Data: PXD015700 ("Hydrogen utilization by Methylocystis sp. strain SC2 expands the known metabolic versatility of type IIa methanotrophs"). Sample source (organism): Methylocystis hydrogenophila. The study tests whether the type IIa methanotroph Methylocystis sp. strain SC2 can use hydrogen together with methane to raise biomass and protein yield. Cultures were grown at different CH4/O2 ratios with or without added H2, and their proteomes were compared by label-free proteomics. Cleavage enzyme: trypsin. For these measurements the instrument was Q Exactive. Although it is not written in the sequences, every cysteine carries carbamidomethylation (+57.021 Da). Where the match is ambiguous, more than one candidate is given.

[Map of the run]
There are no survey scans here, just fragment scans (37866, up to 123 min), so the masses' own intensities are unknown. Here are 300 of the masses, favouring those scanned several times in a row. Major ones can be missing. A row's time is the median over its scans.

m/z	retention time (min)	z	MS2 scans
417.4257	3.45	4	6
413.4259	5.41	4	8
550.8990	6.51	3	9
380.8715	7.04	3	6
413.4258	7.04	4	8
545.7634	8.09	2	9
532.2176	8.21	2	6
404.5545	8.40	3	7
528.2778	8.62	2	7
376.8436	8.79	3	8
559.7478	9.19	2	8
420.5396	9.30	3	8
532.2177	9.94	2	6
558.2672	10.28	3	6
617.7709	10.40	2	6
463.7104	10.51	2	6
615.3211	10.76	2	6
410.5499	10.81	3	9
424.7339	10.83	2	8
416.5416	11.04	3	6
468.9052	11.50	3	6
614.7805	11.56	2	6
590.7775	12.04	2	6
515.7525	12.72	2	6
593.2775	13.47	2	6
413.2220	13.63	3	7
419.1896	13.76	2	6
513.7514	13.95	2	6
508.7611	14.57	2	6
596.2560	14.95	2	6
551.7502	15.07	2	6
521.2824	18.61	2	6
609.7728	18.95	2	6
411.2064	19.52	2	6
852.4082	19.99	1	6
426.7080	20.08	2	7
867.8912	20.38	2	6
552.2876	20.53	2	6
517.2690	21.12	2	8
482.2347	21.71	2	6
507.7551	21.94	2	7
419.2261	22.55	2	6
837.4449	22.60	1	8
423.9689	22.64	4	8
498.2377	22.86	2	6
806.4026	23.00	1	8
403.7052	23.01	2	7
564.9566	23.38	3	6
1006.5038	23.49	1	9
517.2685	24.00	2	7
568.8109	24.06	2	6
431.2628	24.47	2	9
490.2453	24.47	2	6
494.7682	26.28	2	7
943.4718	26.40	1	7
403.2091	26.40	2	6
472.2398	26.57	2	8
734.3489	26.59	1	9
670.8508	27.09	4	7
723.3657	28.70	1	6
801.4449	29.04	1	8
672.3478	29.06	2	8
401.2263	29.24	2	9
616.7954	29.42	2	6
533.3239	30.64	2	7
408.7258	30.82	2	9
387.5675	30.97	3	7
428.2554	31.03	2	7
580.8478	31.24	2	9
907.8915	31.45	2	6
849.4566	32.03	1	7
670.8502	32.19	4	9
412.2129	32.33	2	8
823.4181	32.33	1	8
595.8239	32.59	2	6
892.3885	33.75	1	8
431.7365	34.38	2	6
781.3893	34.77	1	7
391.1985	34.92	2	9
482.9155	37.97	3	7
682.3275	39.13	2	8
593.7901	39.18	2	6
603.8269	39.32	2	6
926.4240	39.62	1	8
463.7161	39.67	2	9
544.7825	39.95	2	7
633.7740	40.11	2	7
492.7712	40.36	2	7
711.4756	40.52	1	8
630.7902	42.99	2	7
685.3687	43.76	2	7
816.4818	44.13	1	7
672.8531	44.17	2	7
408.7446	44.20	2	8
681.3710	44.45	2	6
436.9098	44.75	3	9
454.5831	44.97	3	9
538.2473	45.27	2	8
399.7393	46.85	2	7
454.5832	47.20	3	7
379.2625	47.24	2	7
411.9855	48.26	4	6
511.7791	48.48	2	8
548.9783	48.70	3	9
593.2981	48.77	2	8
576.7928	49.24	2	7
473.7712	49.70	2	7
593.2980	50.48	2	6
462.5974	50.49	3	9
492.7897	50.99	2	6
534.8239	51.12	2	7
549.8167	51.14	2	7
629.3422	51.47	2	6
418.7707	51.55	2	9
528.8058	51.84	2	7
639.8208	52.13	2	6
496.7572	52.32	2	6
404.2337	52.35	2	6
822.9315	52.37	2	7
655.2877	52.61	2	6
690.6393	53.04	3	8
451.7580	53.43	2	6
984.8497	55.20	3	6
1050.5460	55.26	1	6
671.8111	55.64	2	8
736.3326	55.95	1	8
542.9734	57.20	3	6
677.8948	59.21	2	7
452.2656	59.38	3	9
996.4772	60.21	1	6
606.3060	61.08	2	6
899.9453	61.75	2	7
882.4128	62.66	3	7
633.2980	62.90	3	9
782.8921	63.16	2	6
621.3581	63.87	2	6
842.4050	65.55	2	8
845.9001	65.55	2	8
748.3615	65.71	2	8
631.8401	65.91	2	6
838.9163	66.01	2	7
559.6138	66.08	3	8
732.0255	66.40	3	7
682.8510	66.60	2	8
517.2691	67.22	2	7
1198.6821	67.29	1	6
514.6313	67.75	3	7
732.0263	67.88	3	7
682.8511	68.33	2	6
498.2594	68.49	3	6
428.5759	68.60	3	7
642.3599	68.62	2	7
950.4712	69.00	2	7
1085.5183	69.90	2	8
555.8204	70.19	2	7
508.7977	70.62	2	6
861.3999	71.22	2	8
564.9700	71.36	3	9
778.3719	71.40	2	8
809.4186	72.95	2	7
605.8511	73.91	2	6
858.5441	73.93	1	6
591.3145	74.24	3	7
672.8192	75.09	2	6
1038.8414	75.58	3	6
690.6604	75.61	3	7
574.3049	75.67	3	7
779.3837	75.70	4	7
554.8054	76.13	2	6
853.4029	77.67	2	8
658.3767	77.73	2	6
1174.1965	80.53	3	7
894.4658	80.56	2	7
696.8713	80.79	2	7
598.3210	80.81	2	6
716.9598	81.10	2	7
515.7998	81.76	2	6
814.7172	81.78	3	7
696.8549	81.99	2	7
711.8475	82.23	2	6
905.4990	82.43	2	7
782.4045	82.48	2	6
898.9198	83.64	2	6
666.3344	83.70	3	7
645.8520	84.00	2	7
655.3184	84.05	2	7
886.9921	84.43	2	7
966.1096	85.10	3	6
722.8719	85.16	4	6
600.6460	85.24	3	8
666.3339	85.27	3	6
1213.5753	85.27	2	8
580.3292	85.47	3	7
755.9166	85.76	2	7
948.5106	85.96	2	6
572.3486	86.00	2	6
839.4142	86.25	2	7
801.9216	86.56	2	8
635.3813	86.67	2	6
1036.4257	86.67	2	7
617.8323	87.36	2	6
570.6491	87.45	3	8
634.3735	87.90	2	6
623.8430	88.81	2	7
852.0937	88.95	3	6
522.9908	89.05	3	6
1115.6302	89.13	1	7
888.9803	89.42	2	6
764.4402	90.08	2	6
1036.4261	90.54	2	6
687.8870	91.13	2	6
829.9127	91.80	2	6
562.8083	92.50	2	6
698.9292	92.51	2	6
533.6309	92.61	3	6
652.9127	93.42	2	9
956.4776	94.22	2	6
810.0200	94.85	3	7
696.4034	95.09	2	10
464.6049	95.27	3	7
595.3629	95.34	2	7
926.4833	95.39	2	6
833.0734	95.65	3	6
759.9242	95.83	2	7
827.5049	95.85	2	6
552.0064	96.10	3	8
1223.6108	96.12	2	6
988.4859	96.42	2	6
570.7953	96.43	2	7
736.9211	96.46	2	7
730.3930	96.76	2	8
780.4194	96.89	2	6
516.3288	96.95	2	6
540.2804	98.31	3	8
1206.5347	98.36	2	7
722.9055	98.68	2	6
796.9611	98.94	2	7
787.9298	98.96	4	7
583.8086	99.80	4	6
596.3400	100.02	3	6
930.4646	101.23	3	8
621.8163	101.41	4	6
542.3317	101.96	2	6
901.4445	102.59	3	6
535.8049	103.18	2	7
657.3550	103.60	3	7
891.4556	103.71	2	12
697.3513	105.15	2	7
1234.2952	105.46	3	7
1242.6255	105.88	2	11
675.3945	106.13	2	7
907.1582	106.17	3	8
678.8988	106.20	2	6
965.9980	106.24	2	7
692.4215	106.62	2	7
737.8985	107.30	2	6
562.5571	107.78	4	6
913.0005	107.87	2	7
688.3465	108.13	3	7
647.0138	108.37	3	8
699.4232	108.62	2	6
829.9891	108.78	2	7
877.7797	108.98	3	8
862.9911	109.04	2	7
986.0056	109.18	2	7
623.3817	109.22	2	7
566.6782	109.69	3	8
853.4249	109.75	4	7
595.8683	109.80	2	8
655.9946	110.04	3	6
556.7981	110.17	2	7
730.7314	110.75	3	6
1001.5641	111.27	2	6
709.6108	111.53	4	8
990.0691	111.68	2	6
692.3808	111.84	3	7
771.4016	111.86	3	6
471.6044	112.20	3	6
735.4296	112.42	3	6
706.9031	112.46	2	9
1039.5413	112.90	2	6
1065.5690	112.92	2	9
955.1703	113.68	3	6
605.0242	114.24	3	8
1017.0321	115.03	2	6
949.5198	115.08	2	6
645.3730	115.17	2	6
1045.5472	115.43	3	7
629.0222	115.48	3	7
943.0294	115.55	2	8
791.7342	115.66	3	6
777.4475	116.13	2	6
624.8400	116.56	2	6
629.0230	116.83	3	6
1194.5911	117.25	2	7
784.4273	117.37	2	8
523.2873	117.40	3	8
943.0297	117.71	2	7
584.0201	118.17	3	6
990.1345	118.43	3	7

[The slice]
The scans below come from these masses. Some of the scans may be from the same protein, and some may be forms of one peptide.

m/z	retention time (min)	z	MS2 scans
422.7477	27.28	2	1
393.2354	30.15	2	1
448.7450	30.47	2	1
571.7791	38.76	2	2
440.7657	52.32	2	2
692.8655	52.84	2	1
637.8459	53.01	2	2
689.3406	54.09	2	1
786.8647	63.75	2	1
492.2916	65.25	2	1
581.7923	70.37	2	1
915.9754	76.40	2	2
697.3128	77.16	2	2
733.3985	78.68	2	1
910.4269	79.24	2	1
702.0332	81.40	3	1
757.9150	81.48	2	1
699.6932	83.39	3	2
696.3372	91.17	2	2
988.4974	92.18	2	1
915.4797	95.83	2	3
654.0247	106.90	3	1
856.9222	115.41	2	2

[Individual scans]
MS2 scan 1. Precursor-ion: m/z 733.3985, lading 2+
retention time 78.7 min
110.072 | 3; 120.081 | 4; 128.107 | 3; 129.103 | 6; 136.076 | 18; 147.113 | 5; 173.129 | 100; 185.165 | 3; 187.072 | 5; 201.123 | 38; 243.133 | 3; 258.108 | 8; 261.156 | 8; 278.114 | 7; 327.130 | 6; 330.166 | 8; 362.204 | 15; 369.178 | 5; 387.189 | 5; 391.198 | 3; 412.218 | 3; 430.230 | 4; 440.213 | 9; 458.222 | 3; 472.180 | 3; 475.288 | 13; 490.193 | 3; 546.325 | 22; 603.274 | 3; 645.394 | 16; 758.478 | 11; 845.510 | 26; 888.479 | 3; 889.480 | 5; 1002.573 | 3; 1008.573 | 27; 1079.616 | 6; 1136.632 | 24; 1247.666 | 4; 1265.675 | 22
Peptide: SIEGAYSLVALTNK (very high)
Protein: Amidophosphoribosyltransferase (purF, A0A3G8M302, Methylocystis rosea)
Peak assignments:
- a2, 173.129
- b2, 201.123
- y9, 1008.573
- y8, 845.510
- y11, 1136.632
- y5, 546.325
- y12, 1265.675
- Y immonium, 136.076
- y6, 645.394
- y3, 362.204
- y4, 475.288
- y7, 758.478
- b5-H2O, 440.213
- y2, 261.156
- int EGA, 258.108
- b3, 330.166
- y10, 1079.616
- y1-H2O, 129.103
- int EG, 187.072
- b4-H2O, 369.178
- b4, 387.189
- y1, 147.113
- a5, 430.230
- y12-H2O, 1247.666
- b5, 458.222
- b6-H2O, 603.274
- int IE, 243.133

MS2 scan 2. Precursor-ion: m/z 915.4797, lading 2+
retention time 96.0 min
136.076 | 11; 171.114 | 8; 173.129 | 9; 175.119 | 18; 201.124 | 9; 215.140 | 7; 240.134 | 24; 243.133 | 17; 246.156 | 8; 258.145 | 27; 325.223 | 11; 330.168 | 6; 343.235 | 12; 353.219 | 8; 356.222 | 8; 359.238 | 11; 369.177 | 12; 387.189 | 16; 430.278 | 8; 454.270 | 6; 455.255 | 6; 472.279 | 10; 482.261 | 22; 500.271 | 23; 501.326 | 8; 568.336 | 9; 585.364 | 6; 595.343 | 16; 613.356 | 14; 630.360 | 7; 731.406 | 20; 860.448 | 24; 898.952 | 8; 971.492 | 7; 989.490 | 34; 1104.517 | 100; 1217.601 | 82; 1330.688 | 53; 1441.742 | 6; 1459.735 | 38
Peptide: LGSIELLDEETEAALAR (very high)
Protein: Thioredoxin domain-containing protein (F7D13_07925, A0ABX6EGQ6, Methylocystis rosea)
Peak assignments:
- y10, 1104.517
- y11, 1217.601
- y12, 1330.688
- y13, 1459.735
- y9, 989.490
- b3, 258.145
- y8, 860.448
- b3-H2O, 240.134
- b5, 500.271
- b5-H2O, 482.261
- y7, 731.406
- y1, 175.119
- int IE, 243.133
- int GSIE, 387.189
- b6-H2O, 595.343
- b6, 613.356
- y3, 359.238
- a5, 472.279
- int SI-CO, 173.129
- int SI, 201.124
- b4-H2O, 353.219
- y2, 246.156
- y4, 430.278
- b2, 171.114
- int IE-CO, 215.140
- y6, 630.360
- int SIE, 330.168
- a6, 585.364

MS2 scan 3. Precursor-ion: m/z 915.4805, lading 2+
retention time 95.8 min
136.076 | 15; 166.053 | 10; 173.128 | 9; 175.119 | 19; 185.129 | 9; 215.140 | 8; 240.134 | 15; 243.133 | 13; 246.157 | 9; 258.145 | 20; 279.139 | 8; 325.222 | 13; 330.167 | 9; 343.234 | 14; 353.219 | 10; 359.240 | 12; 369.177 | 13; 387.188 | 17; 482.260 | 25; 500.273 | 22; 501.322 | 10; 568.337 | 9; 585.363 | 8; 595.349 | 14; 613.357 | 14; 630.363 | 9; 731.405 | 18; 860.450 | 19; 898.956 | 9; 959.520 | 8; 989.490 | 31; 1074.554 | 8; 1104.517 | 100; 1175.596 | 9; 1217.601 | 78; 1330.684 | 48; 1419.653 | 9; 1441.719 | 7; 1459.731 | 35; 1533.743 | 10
Same precursor as scan 2 and at about the same time. Recurring here: scan 2's y6, y7, y8, y9, y10, y11, y12 and y13.
Peptide: LGSIELLDEETEAALAR (very high)
Protein: Thioredoxin domain-containing protein (F7D13_07925, A0ABX6EGQ6, Methylocystis rosea)
Peak assignments:
- y10, 1104.517
- y11, 1217.601
- y12, 1330.684
- y13, 1459.731
- y9, 989.490
- b5-H2O, 482.260
- b5, 500.273
- b3, 258.145
- y1, 175.119
- y8, 860.450
- y7, 731.405
- int GSIE, 387.188
- b3-H2O, 240.134
- b6, 613.357
- b6-H2O, 595.349
- int IE, 243.133
- y3, 359.240
- b4-H2O, 353.219
- y2, 246.157
- y6, 630.363
- int AL, 185.129
- int SIE, 330.167
- int IE-CO, 215.140
- a6, 585.363
- y13-H2O, 1441.719

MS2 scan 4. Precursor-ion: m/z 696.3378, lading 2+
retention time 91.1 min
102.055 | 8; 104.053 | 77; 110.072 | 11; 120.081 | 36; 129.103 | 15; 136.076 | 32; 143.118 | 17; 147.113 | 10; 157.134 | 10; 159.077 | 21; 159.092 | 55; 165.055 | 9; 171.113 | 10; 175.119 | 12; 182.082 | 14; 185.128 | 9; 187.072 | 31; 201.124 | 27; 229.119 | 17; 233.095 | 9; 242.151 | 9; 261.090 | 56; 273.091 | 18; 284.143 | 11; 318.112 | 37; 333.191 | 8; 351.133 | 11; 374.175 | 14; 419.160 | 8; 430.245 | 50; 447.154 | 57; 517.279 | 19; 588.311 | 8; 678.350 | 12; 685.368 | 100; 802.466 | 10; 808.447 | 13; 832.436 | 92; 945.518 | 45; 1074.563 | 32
Peptide: DAMEIFPASPWK (very high)
Protein: Polyprenyl synthetase family protein (F7D13_04180, A0ABX6EEQ8, Methylocystis rosea)
Peak assignments:
- y6, 685.368
- y7, 832.436
- M immonium, 104.053
- b4, 447.154
- int ME, 261.090
- W immonium, 159.092
- y3, 430.245
- y8, 945.518
- b3, 318.112
- F immonium, 120.081
- y9, 1074.563
- b2, 187.072
- a2, 159.077
- y4, 517.279
- y1-H2O, 129.103
- int MEI, 374.175
- y1, 147.113
- int ME-CO, 233.095
- a4, 419.160
- E immonium, 102.055
- y2, 333.191
- y5, 588.311

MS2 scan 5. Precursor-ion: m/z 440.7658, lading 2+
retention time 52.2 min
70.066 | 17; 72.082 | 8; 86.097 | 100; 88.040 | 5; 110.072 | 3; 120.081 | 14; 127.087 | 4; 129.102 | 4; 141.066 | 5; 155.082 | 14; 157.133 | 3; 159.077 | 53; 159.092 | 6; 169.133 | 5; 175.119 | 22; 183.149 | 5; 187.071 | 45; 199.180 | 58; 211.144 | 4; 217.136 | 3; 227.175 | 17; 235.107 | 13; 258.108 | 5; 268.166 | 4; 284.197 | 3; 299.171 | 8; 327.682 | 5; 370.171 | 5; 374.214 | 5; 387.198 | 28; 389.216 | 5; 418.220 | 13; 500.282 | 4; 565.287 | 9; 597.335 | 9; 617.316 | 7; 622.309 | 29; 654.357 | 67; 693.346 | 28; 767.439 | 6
Peptide: LLGPIPDR (very high)
Protein: Peptide methionine sulfoxide reductase MsrA (msrA, A0ABX6EIH1, Methylocystis rosea)
Peak assignments:
- L/I immonium, 86.097
- y6, 654.357
- a2, 199.180
- y3, 387.198
- y1, 175.119
- b2, 227.175
- P immonium, 70.066
- int GP, 155.082
- y5, 597.335
- y5²⁺, 299.171
- y7, 767.439
- D immonium, 88.040
- int PI-CO, 183.149
- y3-NH3, 370.171
- y6²⁺, 327.682
- int GP-CO, 127.087
- y4, 500.282
- int LGP, 268.166
- int PI, 211.144
- b3, 284.197

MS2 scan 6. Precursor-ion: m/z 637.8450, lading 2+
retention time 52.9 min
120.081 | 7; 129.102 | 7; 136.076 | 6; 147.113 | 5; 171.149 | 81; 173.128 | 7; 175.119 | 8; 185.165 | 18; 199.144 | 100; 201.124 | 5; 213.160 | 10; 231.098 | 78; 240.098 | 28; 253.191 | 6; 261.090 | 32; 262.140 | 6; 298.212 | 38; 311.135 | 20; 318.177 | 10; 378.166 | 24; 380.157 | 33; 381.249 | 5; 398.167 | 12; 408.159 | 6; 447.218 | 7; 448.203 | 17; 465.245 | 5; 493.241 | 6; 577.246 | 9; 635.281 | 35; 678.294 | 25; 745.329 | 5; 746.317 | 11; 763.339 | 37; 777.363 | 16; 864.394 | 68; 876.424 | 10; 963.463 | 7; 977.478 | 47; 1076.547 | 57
Peptide: VVVLSVTEGEDK (very high)
Protein: Hydrogenase maturation factor HypB (LMG27198_16000, A0A9W6GT76, Methylocystis echinoides)
Peak assignments:
- b2, 199.144
- a2, 171.149
- int TE, 231.098
- y8, 864.394
- y10, 1076.547
- y9, 977.478
- b3, 298.212
- y6, 678.294
- int VL-CO, 185.165
- y4, 448.203
- y7, 777.363
- int VL, 213.160
- y5, 577.246
- int LS-CO, 173.128
- y1-H2O, 129.102
- y2, 262.140
- int LS, 201.124
- y1, 147.113

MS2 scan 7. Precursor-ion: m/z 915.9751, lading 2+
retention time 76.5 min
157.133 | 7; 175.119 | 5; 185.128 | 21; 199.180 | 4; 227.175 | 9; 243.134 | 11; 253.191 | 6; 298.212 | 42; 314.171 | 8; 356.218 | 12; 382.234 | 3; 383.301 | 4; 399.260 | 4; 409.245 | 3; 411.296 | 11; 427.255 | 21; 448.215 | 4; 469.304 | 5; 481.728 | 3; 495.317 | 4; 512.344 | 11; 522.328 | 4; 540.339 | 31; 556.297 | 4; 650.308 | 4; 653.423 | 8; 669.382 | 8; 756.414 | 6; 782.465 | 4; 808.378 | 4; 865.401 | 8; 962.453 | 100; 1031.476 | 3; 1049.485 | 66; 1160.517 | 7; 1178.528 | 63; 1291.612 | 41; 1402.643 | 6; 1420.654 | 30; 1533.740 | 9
Peptide: ALLLEIESPGGTTTGSER (very high)
Protein: Signal peptide peptidase SppA (sppA, A0ABX6EKL0, Methylocystis rosea)
Peak assignments:
- y10, 962.453
- y11, 1049.485
- y12, 1178.528
- b3, 298.212
- y13, 1291.612
- b5, 540.339
- y14, 1420.654
- b2, 185.128
- int LLE, 356.218
- b4, 411.296
- int LE, 243.134
- a5, 512.344
- y15, 1533.740
- int LL, 227.175
- y9, 865.401
- b6, 653.423
- a2, 157.133
- y12-H2O, 1160.517
- y14-H2O, 1402.643
- y1, 175.119
- int LLLE, 469.304
- y4, 448.215
- b5-H2O, 522.328
- int LL-CO, 199.180
- a4, 383.301
- b7, 782.465
- y6, 650.308
- y8, 808.378
- y11-H2O, 1031.476
- y10²⁺, 481.728

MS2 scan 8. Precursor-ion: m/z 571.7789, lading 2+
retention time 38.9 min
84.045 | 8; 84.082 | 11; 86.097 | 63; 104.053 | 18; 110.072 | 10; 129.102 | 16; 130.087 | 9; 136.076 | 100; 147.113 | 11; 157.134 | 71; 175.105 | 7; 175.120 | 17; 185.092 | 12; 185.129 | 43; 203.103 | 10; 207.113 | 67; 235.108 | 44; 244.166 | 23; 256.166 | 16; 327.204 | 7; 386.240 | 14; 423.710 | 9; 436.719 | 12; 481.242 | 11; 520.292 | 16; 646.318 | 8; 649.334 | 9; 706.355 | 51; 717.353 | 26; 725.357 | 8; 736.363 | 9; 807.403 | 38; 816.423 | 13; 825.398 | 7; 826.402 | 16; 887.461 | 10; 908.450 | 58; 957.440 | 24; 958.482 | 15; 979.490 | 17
Peptide: YATTGETMLR (very high)
Protein: Amidophosphoribosyltransferase (purF, A0A3G8M302, Methylocystis rosea)
Peak assignments:
- Y immonium, 136.076
- a2, 207.113
- L/I immonium, 86.097
- y8, 908.450
- y6, 706.355
- b2, 235.108
- y7, 807.403
- M immonium, 104.053
- y9, 979.490
- y1, 175.120
- y4, 520.292
- int TT-H2O, 185.092
- y9-H2O²⁺, 481.242
- int TT, 203.103
- y5, 649.334
- E-H2O immonium, 84.045

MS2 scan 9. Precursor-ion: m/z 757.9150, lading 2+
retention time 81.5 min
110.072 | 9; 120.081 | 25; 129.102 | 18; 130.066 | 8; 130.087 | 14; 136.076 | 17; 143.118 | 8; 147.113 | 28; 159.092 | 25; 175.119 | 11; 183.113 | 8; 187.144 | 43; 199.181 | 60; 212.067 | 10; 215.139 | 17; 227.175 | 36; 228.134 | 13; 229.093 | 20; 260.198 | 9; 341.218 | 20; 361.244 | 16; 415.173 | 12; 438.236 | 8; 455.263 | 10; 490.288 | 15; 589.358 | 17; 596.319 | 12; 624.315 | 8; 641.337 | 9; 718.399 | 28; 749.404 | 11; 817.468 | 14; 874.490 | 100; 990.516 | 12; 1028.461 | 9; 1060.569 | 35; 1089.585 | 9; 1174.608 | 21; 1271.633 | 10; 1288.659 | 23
Peptide: LLNNWGVEVETIK (very high)
Protein: Signal peptide peptidase SppA (sppA, A0ABX6EKL0, Methylocystis rosea)
Peak assignments:
- y8, 874.490
- a2, 199.181
- int TI-CO, 187.144
- b2, 227.175
- y9, 1060.569
- y6, 718.399
- y1, 147.113
- W immonium, 159.092
- y11, 1288.659
- y10, 1174.608
- b3, 341.218
- int NN, 229.093
- y1-H2O, 129.102
- int TI, 215.139
- y5, 589.358
- y3, 361.244
- y4, 490.288
- y7, 817.468
- y1-NH3, 130.087
- int LN, 228.134
- int NNW, 415.173
- parent-NH3²⁺, 749.404
- y11-NH3, 1271.633
- b4, 455.263
- b5, 641.337
- y2, 260.198
- b5-NH3, 624.315
- b4-NH3, 438.236

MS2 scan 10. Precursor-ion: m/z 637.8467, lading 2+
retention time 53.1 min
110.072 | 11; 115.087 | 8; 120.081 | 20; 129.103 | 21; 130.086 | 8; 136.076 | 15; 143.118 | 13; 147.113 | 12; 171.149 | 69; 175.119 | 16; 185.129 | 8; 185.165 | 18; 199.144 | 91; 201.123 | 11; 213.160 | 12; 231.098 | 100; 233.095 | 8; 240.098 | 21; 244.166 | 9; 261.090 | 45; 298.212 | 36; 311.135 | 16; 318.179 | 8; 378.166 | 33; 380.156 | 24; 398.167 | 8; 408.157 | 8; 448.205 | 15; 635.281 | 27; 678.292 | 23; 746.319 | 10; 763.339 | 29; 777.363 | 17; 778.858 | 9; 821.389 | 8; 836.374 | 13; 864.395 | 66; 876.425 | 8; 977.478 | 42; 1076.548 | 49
The same precursor as scan 6 and at about the same time. The peaks in common include that scan's b3, y1, y4, y6, y7, y8, y9 and y10.
Peptide: VVVLSVTEGEDK (very high)
Protein: Hydrogenase maturation factor HypB (LMG27198_16000, A0A9W6GT76, Methylocystis echinoides)
Peak assignments:
- int TE, 231.098
- b2, 199.144
- a2, 171.149
- y8, 864.395
- y10, 1076.548
- y9, 977.478
- b3, 298.212
- y6, 678.292
- y1-H2O, 129.103
- int VL-CO, 185.165
- y7, 777.363
- y4, 448.205
- int VL, 213.160
- y1, 147.113
- int LS, 201.123
- y1-NH3, 130.086

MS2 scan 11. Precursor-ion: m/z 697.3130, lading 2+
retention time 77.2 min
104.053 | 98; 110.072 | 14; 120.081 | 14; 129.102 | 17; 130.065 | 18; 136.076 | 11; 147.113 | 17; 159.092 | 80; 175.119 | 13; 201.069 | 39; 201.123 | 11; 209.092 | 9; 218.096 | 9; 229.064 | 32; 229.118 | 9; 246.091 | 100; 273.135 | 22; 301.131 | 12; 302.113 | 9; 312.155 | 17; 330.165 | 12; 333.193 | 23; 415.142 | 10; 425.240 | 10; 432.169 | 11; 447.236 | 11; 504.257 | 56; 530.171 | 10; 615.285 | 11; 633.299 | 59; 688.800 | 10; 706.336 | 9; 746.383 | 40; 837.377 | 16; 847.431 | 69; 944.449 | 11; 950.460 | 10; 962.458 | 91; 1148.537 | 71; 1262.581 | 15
Peptide: MNWDTIEGNWK (very high)
Protein: CsbD family protein (EHO51_16570, A0A3G8M8H1, Methylocystis rosea)
Peak assignments:
- b2, 246.091
- M immonium, 104.053
- y8, 962.458
- W immonium, 159.092
- y9, 1148.537
- y7, 847.431
- y5, 633.299
- y4, 504.257
- y6, 746.383
- b2-NH3, 229.064
- y2, 333.193
- int NW-CO, 273.135
- y1, 147.113
- y1-H2O, 129.102
- int DTI-H2O, 312.155
- y10, 1262.581
- int NW, 301.131
- int DTI, 330.165
- y3, 447.236
- y8-H2O, 944.449
- b3, 432.169
- y5-H2O, 615.285
- b4-NH3, 530.171
- parent-NH3²⁺, 688.800
- b3-NH3, 415.142
- a2, 218.096
- int WD, 302.113

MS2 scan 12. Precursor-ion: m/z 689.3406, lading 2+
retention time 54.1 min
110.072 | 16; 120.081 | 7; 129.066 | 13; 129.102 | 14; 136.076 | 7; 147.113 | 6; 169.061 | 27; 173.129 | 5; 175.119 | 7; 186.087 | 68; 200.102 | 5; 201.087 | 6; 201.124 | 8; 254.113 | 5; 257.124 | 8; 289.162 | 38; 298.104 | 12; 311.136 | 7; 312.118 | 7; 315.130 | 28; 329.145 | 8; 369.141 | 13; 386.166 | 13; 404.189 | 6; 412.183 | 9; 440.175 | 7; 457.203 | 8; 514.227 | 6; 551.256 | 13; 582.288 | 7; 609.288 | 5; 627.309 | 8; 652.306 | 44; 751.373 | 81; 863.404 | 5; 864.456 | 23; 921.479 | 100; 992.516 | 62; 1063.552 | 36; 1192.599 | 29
Peptide: no reliable match

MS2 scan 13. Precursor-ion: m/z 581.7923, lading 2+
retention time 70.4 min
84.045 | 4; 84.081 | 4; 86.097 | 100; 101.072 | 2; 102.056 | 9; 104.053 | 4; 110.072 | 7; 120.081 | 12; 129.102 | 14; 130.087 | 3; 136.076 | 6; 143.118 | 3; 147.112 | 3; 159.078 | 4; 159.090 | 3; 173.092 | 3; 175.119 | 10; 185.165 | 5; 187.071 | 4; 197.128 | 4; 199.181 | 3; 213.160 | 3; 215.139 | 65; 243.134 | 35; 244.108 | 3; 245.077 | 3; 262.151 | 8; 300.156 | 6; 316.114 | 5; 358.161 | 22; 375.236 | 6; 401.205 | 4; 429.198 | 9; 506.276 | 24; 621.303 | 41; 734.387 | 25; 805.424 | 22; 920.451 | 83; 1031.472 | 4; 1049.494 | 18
Peptide: LEDAIDMLSR (very high)
Protein: Acetylornithine deacetylase (argE, A0ABX6EDF5, Methylocystis rosea)
Peak assignments:
- L/I immonium, 86.097
- y8, 920.451
- a2, 215.139
- y5, 621.303
- b2, 243.134
- y6, 734.387
- y4, 506.276
- y7, 805.424
- b3, 358.161
- y9, 1049.494
- y1, 175.119
- b4, 429.198
- E immonium, 102.056
- y2, 262.151
- y3, 375.236
- int DAI, 300.156
- int EDA, 316.114
- a4, 401.205
- E-H2O immonium, 84.045
- int DA, 187.071
- M immonium, 104.053
- int DA-CO, 159.078
- int ED, 245.077

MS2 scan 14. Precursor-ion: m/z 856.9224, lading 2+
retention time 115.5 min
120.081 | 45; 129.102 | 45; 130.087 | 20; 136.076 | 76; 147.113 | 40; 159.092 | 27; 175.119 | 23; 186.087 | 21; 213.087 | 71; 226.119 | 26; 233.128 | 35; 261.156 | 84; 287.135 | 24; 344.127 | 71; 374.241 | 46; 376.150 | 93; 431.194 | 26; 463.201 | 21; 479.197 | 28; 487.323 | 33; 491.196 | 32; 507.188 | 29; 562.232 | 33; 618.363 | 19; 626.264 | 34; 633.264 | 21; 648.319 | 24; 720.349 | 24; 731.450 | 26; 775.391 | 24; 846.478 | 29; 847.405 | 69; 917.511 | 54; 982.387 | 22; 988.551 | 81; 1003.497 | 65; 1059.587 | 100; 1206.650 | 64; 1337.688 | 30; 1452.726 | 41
Peptide: YPDMFAAADLMLLNK (very high)
Protein: Hydrogenase maturation factor HypB (LMG27198_16000, A0A9W6GT76, Methylocystis echinoides)
Peak assignments:
- y10, 1059.587
- b3, 376.150
- y2, 261.156
- y9, 988.551
- Y immonium, 136.076
- int PD, 213.087
- int PDM, 344.127
- y11, 1206.650
- y8, 917.511
- y3, 374.241
- y1-H2O, 129.102
- F immonium, 120.081
- y13, 1452.726
- y1, 147.113
- a2, 233.128
- int PDMFA, 562.232
- y4, 487.323
- int PDMF, 491.196
- y12, 1337.688
- b4, 507.188
- y7, 846.478
- a4, 479.197
- y6, 731.450
- int ADLM, 431.194
- y14²⁺, 775.391
- b9, 982.387
- y1-NH3, 130.087
- y5, 618.363

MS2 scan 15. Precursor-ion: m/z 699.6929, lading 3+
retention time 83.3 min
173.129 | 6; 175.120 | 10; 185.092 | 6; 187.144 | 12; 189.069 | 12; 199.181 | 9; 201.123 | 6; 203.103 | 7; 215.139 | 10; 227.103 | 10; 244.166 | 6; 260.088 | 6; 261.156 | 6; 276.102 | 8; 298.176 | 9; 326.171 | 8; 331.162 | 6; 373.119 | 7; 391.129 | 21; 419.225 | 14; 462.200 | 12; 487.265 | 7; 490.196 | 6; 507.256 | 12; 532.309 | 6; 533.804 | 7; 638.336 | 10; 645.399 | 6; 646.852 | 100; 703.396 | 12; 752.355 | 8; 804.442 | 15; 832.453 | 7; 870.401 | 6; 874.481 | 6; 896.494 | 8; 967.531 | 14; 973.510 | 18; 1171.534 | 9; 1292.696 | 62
Peptide: MGSDVTTIPEVANHLISAGGK (very high)
Protein: Polyprenyl synthetase family protein (F7D13_04180, A0ABX6EEQ8, Methylocystis rosea)
Peak assignments:
- y13²⁺, 646.852
- y13, 1292.696
- b4, 391.129
- y16²⁺, 804.442
- y10, 967.531
- y5, 419.225
- a5, 462.200
- b2, 189.069
- y14²⁺, 703.396
- int TI-CO, 187.144
- int PE, 227.103
- int TI, 215.139
- y13-NH3²⁺, 638.336
- int PEV, 326.171
- b3, 276.102
- y9, 896.494
- b4-H2O, 373.119
- int TT, 203.103
- y11²⁺, 533.804
- y7, 645.399
- b5, 490.196
- y6, 532.309
- int TT-H2O, 185.092
- int GSD, 260.088
- y3, 261.156
- int VT, 201.123
- int VT-CO, 173.129

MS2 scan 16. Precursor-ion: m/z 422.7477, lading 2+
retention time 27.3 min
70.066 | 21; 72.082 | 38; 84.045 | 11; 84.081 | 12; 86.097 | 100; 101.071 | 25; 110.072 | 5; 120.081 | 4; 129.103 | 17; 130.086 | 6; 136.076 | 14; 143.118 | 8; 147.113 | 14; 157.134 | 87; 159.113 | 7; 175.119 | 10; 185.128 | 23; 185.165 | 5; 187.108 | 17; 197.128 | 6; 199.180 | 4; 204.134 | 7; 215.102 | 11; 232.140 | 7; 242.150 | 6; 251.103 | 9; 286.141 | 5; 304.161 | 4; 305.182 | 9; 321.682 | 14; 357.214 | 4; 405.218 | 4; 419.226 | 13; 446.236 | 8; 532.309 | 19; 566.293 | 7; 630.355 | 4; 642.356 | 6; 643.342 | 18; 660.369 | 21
Peptide: ALQINTGK (low); AIQINTGK (low)
Protein: Hydrogenase maturation factor HypB (LMG27198_16000, A0A9W6GT76, Methylocystis echinoides)
Peak assignments under the best match:
- L/I immonium, 86.097
- a2, 157.134
- Q immonium, 101.071
- b2, 185.128
- y6, 660.369
- y5, 532.309
- y6-NH3, 643.342
- y1-H2O, 129.103
- y2-NH3, 187.108
- y6-H2O²⁺, 321.682
- y1, 147.113
- y4, 419.226
- K-NH3 immonium, 84.081
- Q-NH3 immonium, 84.045
- y3, 305.182
- y2, 204.134
- y1-NH3, 130.086
- int LQ, 242.150
- y6-H2O, 642.356

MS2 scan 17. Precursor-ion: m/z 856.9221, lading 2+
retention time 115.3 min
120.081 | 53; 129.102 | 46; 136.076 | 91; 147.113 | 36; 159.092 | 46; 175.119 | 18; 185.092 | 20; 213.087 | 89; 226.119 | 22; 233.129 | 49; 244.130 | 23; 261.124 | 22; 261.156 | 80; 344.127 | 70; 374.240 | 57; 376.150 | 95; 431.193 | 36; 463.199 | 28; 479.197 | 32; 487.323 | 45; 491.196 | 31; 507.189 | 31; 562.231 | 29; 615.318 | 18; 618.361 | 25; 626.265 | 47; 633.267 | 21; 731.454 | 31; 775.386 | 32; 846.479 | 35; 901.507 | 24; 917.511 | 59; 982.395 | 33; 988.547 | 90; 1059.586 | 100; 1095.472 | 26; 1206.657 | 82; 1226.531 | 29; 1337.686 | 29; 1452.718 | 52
Same precursor as scan 14 and at about the same time. Shared peaks include that scan's y6, y7, y8, y9, y10, y11, y12 and y14²⁺.
Peptide: YPDMFAAADLMLLNK (very high)
Protein: Hydrogenase maturation factor HypB (LMG27198_16000, A0A9W6GT76, Methylocystis echinoides)
Peak assignments:
- y10, 1059.586
- b3, 376.150
- Y immonium, 136.076
- y9, 988.547
- int PD, 213.087
- y11, 1206.657
- y2, 261.156
- int PDM, 344.127
- y8, 917.511
- y3, 374.240
- F immonium, 120.081
- a2, 233.129
- y1-H2O, 129.102
- y4, 487.323
- int ADLM, 431.193
- y1, 147.113
- y7, 846.479
- b9, 982.395
- a4, 479.197
- y14²⁺, 775.386
- y6, 731.454
- int PDMF, 491.196
- b4, 507.189
- b11, 1226.531
- y12, 1337.686
- int PDMFA, 562.231
- b10, 1095.472
- y5, 618.361
- y2-NH3, 244.130
- b2, 261.124
- int PDMFAA, 633.267
- int PD-CO, 185.092

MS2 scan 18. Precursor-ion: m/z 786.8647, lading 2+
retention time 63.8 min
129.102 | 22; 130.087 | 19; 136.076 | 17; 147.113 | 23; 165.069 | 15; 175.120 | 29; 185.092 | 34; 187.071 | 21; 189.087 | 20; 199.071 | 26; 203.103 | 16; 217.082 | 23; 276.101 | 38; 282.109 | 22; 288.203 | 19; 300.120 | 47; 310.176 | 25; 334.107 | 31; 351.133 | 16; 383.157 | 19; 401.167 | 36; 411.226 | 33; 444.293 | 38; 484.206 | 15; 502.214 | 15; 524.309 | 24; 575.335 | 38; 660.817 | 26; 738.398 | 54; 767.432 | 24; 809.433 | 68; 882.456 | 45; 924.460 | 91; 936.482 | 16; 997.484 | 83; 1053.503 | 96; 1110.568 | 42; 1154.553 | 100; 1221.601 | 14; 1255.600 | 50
Peptide: DTTTTEDAYMGVIR (very high)
Protein: Polyprenyl synthetase family protein (F7D13_04180, A0ABX6EEQ8, Methylocystis rosea)
Peak assignments:
- y10, 1154.553
- y9, 1053.503
- y8, 924.460
- y7, 809.433
- y6, 738.398
- y11, 1255.600
- b3-H2O, 300.120
- y5, 575.335
- y4, 444.293
- b4-H2O, 401.167
- int TT-H2O, 185.092
- y1, 175.120
- b2-H2O, 199.071
- b2, 217.082
- int DA, 187.071
- a2, 189.087
- y2, 288.203
- Y immonium, 136.076
- int TT, 203.103
- b5-H2O, 502.214

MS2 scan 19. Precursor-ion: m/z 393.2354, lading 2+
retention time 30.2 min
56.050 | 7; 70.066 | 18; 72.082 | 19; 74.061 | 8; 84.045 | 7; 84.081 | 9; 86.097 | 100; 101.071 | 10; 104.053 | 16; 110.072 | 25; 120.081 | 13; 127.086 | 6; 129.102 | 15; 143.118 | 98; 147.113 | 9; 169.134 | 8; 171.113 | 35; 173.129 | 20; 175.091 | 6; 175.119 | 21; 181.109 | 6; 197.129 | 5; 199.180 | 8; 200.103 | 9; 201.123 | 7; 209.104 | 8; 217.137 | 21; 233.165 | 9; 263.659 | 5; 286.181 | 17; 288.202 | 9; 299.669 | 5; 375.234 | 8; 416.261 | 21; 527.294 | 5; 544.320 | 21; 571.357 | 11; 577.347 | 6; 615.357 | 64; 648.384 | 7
Peptide: GLAQQLR (high)
Protein: Acetylornithine deacetylase (argE, A0ABX6EDF5, Methylocystis rosea)
Peak assignments:
- L/I immonium, 86.097
- a2, 143.118
- y5, 615.357
- b2, 171.113
- y4, 544.320
- y1, 175.119
- y3, 416.261
- Q immonium, 101.071
- y2, 288.202
- int AQ, 200.103
- Q-NH3 immonium, 84.045
- y5-NH3²⁺, 299.669
- y4-NH3, 527.294

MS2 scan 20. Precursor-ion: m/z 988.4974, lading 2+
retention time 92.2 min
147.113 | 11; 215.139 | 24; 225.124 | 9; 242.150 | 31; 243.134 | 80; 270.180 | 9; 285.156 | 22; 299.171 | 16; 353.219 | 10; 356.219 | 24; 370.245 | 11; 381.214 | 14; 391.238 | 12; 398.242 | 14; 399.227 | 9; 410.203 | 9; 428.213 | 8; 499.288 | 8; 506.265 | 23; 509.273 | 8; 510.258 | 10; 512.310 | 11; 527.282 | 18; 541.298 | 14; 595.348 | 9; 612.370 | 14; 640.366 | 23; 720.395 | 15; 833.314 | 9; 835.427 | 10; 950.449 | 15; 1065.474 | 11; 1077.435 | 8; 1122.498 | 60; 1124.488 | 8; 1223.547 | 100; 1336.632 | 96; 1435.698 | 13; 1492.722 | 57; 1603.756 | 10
Peptide: LELQGVITGDDDTIDMIK (very high)
Protein: Signal peptide peptidase SppA (sppA, A0ABX6EKL0, Methylocystis rosea)
Peak assignments:
- y11, 1223.547
- y12, 1336.632
- b2, 243.134
- y10, 1122.498
- y14, 1492.722
- int LQ, 242.150
- b3, 356.219
- a2, 215.139
- y4, 506.265
- b6, 640.366
- int QGV, 285.156
- int LQG, 299.171
- y6, 720.395
- y8, 950.449
- int LQGV, 398.242
- a6, 612.370
- b5, 541.298
- y13, 1435.698
- y3, 391.238
- y9, 1065.474
- y1, 147.113
- y7, 835.427
- y15-NH3, 1603.756
- b2-H2O, 225.124
- int GVI, 270.180
- int ELQG, 428.213

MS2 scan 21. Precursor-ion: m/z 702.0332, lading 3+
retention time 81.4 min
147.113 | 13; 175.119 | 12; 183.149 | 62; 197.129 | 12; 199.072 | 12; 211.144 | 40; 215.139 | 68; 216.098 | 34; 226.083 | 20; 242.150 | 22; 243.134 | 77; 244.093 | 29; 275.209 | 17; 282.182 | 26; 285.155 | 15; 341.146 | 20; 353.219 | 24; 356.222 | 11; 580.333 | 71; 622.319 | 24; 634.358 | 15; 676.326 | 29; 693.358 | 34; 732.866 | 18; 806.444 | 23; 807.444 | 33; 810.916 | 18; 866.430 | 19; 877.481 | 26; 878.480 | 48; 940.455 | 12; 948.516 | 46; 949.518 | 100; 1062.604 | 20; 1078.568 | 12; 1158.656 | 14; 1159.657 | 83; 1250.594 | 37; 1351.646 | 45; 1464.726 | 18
Relative to scan 20, this peptide measures about 128.10 Da heavier. The peaks in common include that scan's b2, b3 and y1. Moved by the same mass: scan 20's y4 to 634.358 (y5 here), y10 to 1250.594 (y11 here), y11 to 1351.646 (y12 here), y12 to 1464.726 (y13 here).
Peptide: LELQGVITGDDDTIDMIKK (very high)
Protein: Signal peptide peptidase SppA (sppA, A0ABX6EKL0, Methylocystis rosea)
Peak assignments:
- b2, 243.134
- a2, 215.139
- y12, 1351.646
- y11, 1250.594
- y12²⁺, 676.326
- y16-NH3²⁺, 866.430
- y13, 1464.726
- y15²⁺, 810.916
- y13²⁺, 732.866
- y2, 275.209
- y5, 634.358
- int QGV, 285.155
- y1, 147.113
- b3, 356.222
Likely interfering peptide: NEPIAALAGEAFAK (2+, m/z 701.37): b2 244.093, b3 341.146, y6 622.319, y7 693.358, y8 806.444, y9 877.481, y10 948.516, y12 1158.656

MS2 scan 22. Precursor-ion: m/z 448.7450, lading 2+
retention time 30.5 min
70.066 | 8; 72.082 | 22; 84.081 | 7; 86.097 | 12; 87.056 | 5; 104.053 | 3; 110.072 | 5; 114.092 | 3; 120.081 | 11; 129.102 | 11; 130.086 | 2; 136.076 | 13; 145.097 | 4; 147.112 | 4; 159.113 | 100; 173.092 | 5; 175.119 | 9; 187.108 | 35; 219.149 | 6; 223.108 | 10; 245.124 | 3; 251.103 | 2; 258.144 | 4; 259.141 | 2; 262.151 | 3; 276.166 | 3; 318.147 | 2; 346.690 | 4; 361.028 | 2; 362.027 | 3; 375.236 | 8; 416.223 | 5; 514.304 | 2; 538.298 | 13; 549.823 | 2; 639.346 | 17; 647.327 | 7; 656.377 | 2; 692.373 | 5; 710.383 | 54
Peptide: SVATYVTR (very high)
Protein: Acetylornithine deacetylase (argE, A0ABX6EDF5, Methylocystis rosea)
Peak assignments:
- a2, 159.113
- y6, 710.383
- b2, 187.108
- V immonium, 72.082
- y5, 639.346
- Y immonium, 136.076
- y4, 538.298
- y1, 175.119
- y3, 375.236
- y6-H2O, 692.373
- int AT, 173.092
- y6-H2O²⁺, 346.690
- b3, 258.144
- int AT-CO, 145.097
- y2, 276.166
- y2-NH3, 259.141

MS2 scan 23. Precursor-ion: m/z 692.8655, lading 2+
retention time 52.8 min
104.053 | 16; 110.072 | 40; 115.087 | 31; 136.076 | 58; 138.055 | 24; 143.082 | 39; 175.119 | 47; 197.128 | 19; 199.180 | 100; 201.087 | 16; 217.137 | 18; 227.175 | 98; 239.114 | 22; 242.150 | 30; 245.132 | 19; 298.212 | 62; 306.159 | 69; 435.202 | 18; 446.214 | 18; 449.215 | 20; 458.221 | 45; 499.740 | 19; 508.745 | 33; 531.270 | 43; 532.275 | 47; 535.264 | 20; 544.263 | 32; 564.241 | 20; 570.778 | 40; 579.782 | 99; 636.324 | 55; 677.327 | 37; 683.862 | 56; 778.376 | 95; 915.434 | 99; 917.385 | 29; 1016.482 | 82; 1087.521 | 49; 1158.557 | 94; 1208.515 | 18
Peptide: LLAATHTLEEMR (very high)
Protein: Amidophosphoribosyltransferase (purF, A0A3G8M302, Methylocystis rosea)
Peak assignments:
- a2, 199.180
- y10²⁺, 579.782
- y7, 915.434
- b2, 227.175
- y6, 778.376
- y10, 1158.557
- y8, 1016.482
- y2, 306.159
- b3, 298.212
- parent-H2O²⁺, 683.862
- y11²⁺, 636.324
- y9, 1087.521
- y1, 175.119
- y7²⁺, 458.221
- y10-H2O²⁺, 570.778
- H immonium, 110.072
- int AA, 143.082
- y5, 677.327
- y8²⁺, 508.745
- y9²⁺, 544.263
- int AA-CO, 115.087
- int TH, 239.114
- y9-H2O²⁺, 535.264
- y4, 564.241
- y7-H2O²⁺, 449.215
- y8-H2O²⁺, 499.740
- y3, 435.202
- M immonium, 104.053

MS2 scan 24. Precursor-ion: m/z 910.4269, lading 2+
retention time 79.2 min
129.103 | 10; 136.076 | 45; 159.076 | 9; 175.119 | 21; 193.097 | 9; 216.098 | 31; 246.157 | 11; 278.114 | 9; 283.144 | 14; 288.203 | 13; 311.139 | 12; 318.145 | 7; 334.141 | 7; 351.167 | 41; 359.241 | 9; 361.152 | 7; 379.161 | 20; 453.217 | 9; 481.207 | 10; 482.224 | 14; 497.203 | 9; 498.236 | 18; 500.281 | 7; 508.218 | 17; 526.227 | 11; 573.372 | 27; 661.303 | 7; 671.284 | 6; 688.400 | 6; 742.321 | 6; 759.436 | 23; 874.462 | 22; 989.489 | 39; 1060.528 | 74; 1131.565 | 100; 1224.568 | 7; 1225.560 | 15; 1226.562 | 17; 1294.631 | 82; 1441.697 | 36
Peptide: TGGYFYAADDADTLIAR (very high)
Protein: Thioredoxin domain-containing protein (F7D13_07925, A0ABX6EGQ6, Methylocystis rosea)
Peak assignments:
- y11, 1131.565
- y12, 1294.631
- y10, 1060.528
- Y immonium, 136.076
- a4, 351.167
- y9, 989.489
- y13, 1441.697
- b3, 216.098
- y5, 573.372
- y7, 759.436
- y8, 874.462
- y1, 175.119
- b4, 379.161
- a5, 498.236
- b5-H2O, 508.218
- int YF-CO, 283.144
- int YF, 311.139
- b5, 526.227
- y2, 246.157
- int FYAA, 453.217
- int GGY, 278.114
- b2, 159.076
- y3, 359.241
- b4-H2O, 361.152
- b7-H2O, 742.321
- b6-H2O, 671.284
- y6, 688.400

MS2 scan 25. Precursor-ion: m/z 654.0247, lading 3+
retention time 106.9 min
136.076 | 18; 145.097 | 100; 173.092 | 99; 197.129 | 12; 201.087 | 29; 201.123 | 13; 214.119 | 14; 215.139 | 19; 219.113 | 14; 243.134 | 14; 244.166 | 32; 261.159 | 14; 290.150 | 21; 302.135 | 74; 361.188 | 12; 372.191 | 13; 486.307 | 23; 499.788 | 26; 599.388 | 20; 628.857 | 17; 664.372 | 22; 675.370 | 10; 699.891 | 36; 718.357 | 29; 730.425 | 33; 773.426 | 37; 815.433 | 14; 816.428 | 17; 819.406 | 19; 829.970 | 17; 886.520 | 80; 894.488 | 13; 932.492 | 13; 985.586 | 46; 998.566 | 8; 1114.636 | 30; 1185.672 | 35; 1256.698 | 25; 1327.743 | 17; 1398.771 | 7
Peptide: TAELFAAAAEVGVMLGGKPK (very high)
Protein: Polyprenyl synthetase family protein (F7D13_04180, A0ABX6EEQ8, Methylocystis rosea)
Peak assignments:
- a2, 145.097
- b2, 173.092
- y9, 886.520
- b3, 302.135
- y10, 985.586
- y16²⁺, 773.426
- y15²⁺, 699.891
- y12, 1185.672
- y7, 730.425
- y2, 244.166
- y11, 1114.636
- int AE, 201.087
- y13, 1256.698
- y5, 486.307
- y14²⁺, 664.372
- int FAA, 290.150
- y6, 599.388
- int EL-CO, 215.139
- y17²⁺, 829.970
- y13²⁺, 628.857
- y14, 1327.743
- int AAA, 214.119
- int LF, 261.159
- int FA, 219.113
- int EL, 243.134
- y18²⁺, 894.488
- int FAAA, 361.188
- y15, 1398.771

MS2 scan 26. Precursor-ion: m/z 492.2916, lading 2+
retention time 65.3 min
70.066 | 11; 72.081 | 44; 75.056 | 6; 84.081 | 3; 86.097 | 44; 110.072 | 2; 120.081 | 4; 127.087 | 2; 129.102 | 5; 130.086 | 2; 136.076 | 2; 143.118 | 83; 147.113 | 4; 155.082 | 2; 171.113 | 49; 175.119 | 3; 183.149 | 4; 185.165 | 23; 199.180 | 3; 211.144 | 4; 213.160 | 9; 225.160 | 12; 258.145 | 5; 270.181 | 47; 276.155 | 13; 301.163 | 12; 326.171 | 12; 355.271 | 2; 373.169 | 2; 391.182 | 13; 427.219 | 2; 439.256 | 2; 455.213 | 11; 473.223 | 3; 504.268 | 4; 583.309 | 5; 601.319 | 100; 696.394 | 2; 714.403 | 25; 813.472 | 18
Peptide: GIVIPLDEK (very high)
Protein: Polyprenyl synthetase family protein (F7D13_04180, A0ABX6EEQ8, Methylocystis rosea)
Peak assignments:
- y5, 601.319
- a2, 143.118
- b2, 171.113
- b3, 270.181
- V immonium, 72.081
- L/I immonium, 86.097
- y6, 714.403
- int IV-CO, 185.165
- y7, 813.472
- y2, 276.155
- y3, 391.182
- int PLD, 326.171
- y5²⁺, 301.163
- int PLDE, 455.213
- P immonium, 70.066
- int IV, 213.160
- y2-H2O, 258.145
- y1-H2O, 129.102
- y5-H2O, 583.309
- y1, 147.113
- int IP, 211.144
- y4, 504.268
- int IP-CO, 183.149
- K-NH3 immonium, 84.081
- y6-H2O, 696.394
- int IPLD, 439.256
- y3-H2O, 373.169
- y1-NH3, 130.086

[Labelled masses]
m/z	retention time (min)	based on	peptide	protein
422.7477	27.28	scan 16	ALQINTGK (I or L uncertain)	Hydrogenase maturation factor HypB (A0A9W6GT76)
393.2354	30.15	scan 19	GLAQQLR	argE
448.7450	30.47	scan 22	SVATYVTR	argE
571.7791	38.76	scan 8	YATTGETMLR	purF
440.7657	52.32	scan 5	LLGPIPDR	msrA
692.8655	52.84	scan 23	LLAATHTLEEMR	purF
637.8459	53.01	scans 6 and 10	VVVLSVTEGEDK	Hydrogenase maturation factor HypB (A0A9W6GT76)
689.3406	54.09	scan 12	not assigned	-
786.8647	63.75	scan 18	DTTTTEDAYMGVIR	Polyprenyl synthetase family protein (A0ABX6EEQ8)
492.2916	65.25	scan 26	GIVIPLDEK	Polyprenyl synthetase family protein (A0ABX6EEQ8)
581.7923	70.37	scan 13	LEDAIDMLSR	argE
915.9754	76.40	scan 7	ALLLEIESPGGTTTGSER	sppA
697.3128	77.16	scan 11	MNWDTIEGNWK	CsbD family protein (A0A3G8M8H1)
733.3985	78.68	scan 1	SIEGAYSLVALTNK	purF
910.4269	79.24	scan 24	TGGYFYAADDADTLIAR	Thioredoxin domain-containing protein (A0ABX6EGQ6)
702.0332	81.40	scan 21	LELQGVITGDDDTIDMIKK	sppA
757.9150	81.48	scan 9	LLNNWGVEVETIK	sppA
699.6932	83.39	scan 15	MGSDVTTIPEVANHLISAGGK	Polyprenyl synthetase family protein (A0ABX6EEQ8)
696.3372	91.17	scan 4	DAMEIFPASPWK	Polyprenyl synthetase family protein (A0ABX6EEQ8)
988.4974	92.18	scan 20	LELQGVITGDDDTIDMIK	sppA
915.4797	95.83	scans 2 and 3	LGSIELLDEETEAALAR	Thioredoxin domain-containing protein (A0ABX6EGQ6)
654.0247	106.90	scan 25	TAELFAAAAEVGVMLGGKPK	Polyprenyl synthetase family protein (A0ABX6EEQ8)
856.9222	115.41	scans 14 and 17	YPDMFAAADLMLLNK	Hydrogenase maturation factor HypB (A0A9W6GT76)

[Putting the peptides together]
- Scans 1, 8 and 23: 3 peptides of Amidophosphoribosyltransferase (purF, A0A3G8M302, Methylocystis rosea). These scans cover residues 104-113, 183-196 and 424-435 of its 498 residues.
- Scans 2, 3 and 24: 2 peptides of Thioredoxin domain-containing protein (F7D13_07925, A0ABX6EGQ6, Methylocystis rosea). These scans cover residues 370-386 and 509-525 of its 675 residues.
- Scans 4, 15, 18, 25 and 26: 5 peptides of Polyprenyl synthetase family protein (F7D13_04180, A0ABX6EEQ8, Methylocystis rosea). These scans cover residues 2-10, 37-57, 167-180, 183-202 and 310-321 of its 336 residues.
- Scans 6, 10, 14, 16 and 17: 3 peptides of Hydrogenase maturation factor HypB (LMG27198_16000, A0A9W6GT76, Methylocystis echinoides). These scans cover residues 101-108, 154-165 and 169-183 of its 245 residues.
- Scans 7, 9, 20 and 21: 4 peptides of Signal peptide peptidase SppA (sppA, A0ABX6EKL0, Methylocystis rosea). These scans cover residues 56-74, 83-100 and 159-171 of its 323 residues.
- Scans 13, 19 and 22: 3 peptides of Acetylornithine deacetylase (argE, A0ABX6EDF5, Methylocystis rosea). These scans cover residues 4-13, 177-184 and 378-384 of its 385 residues.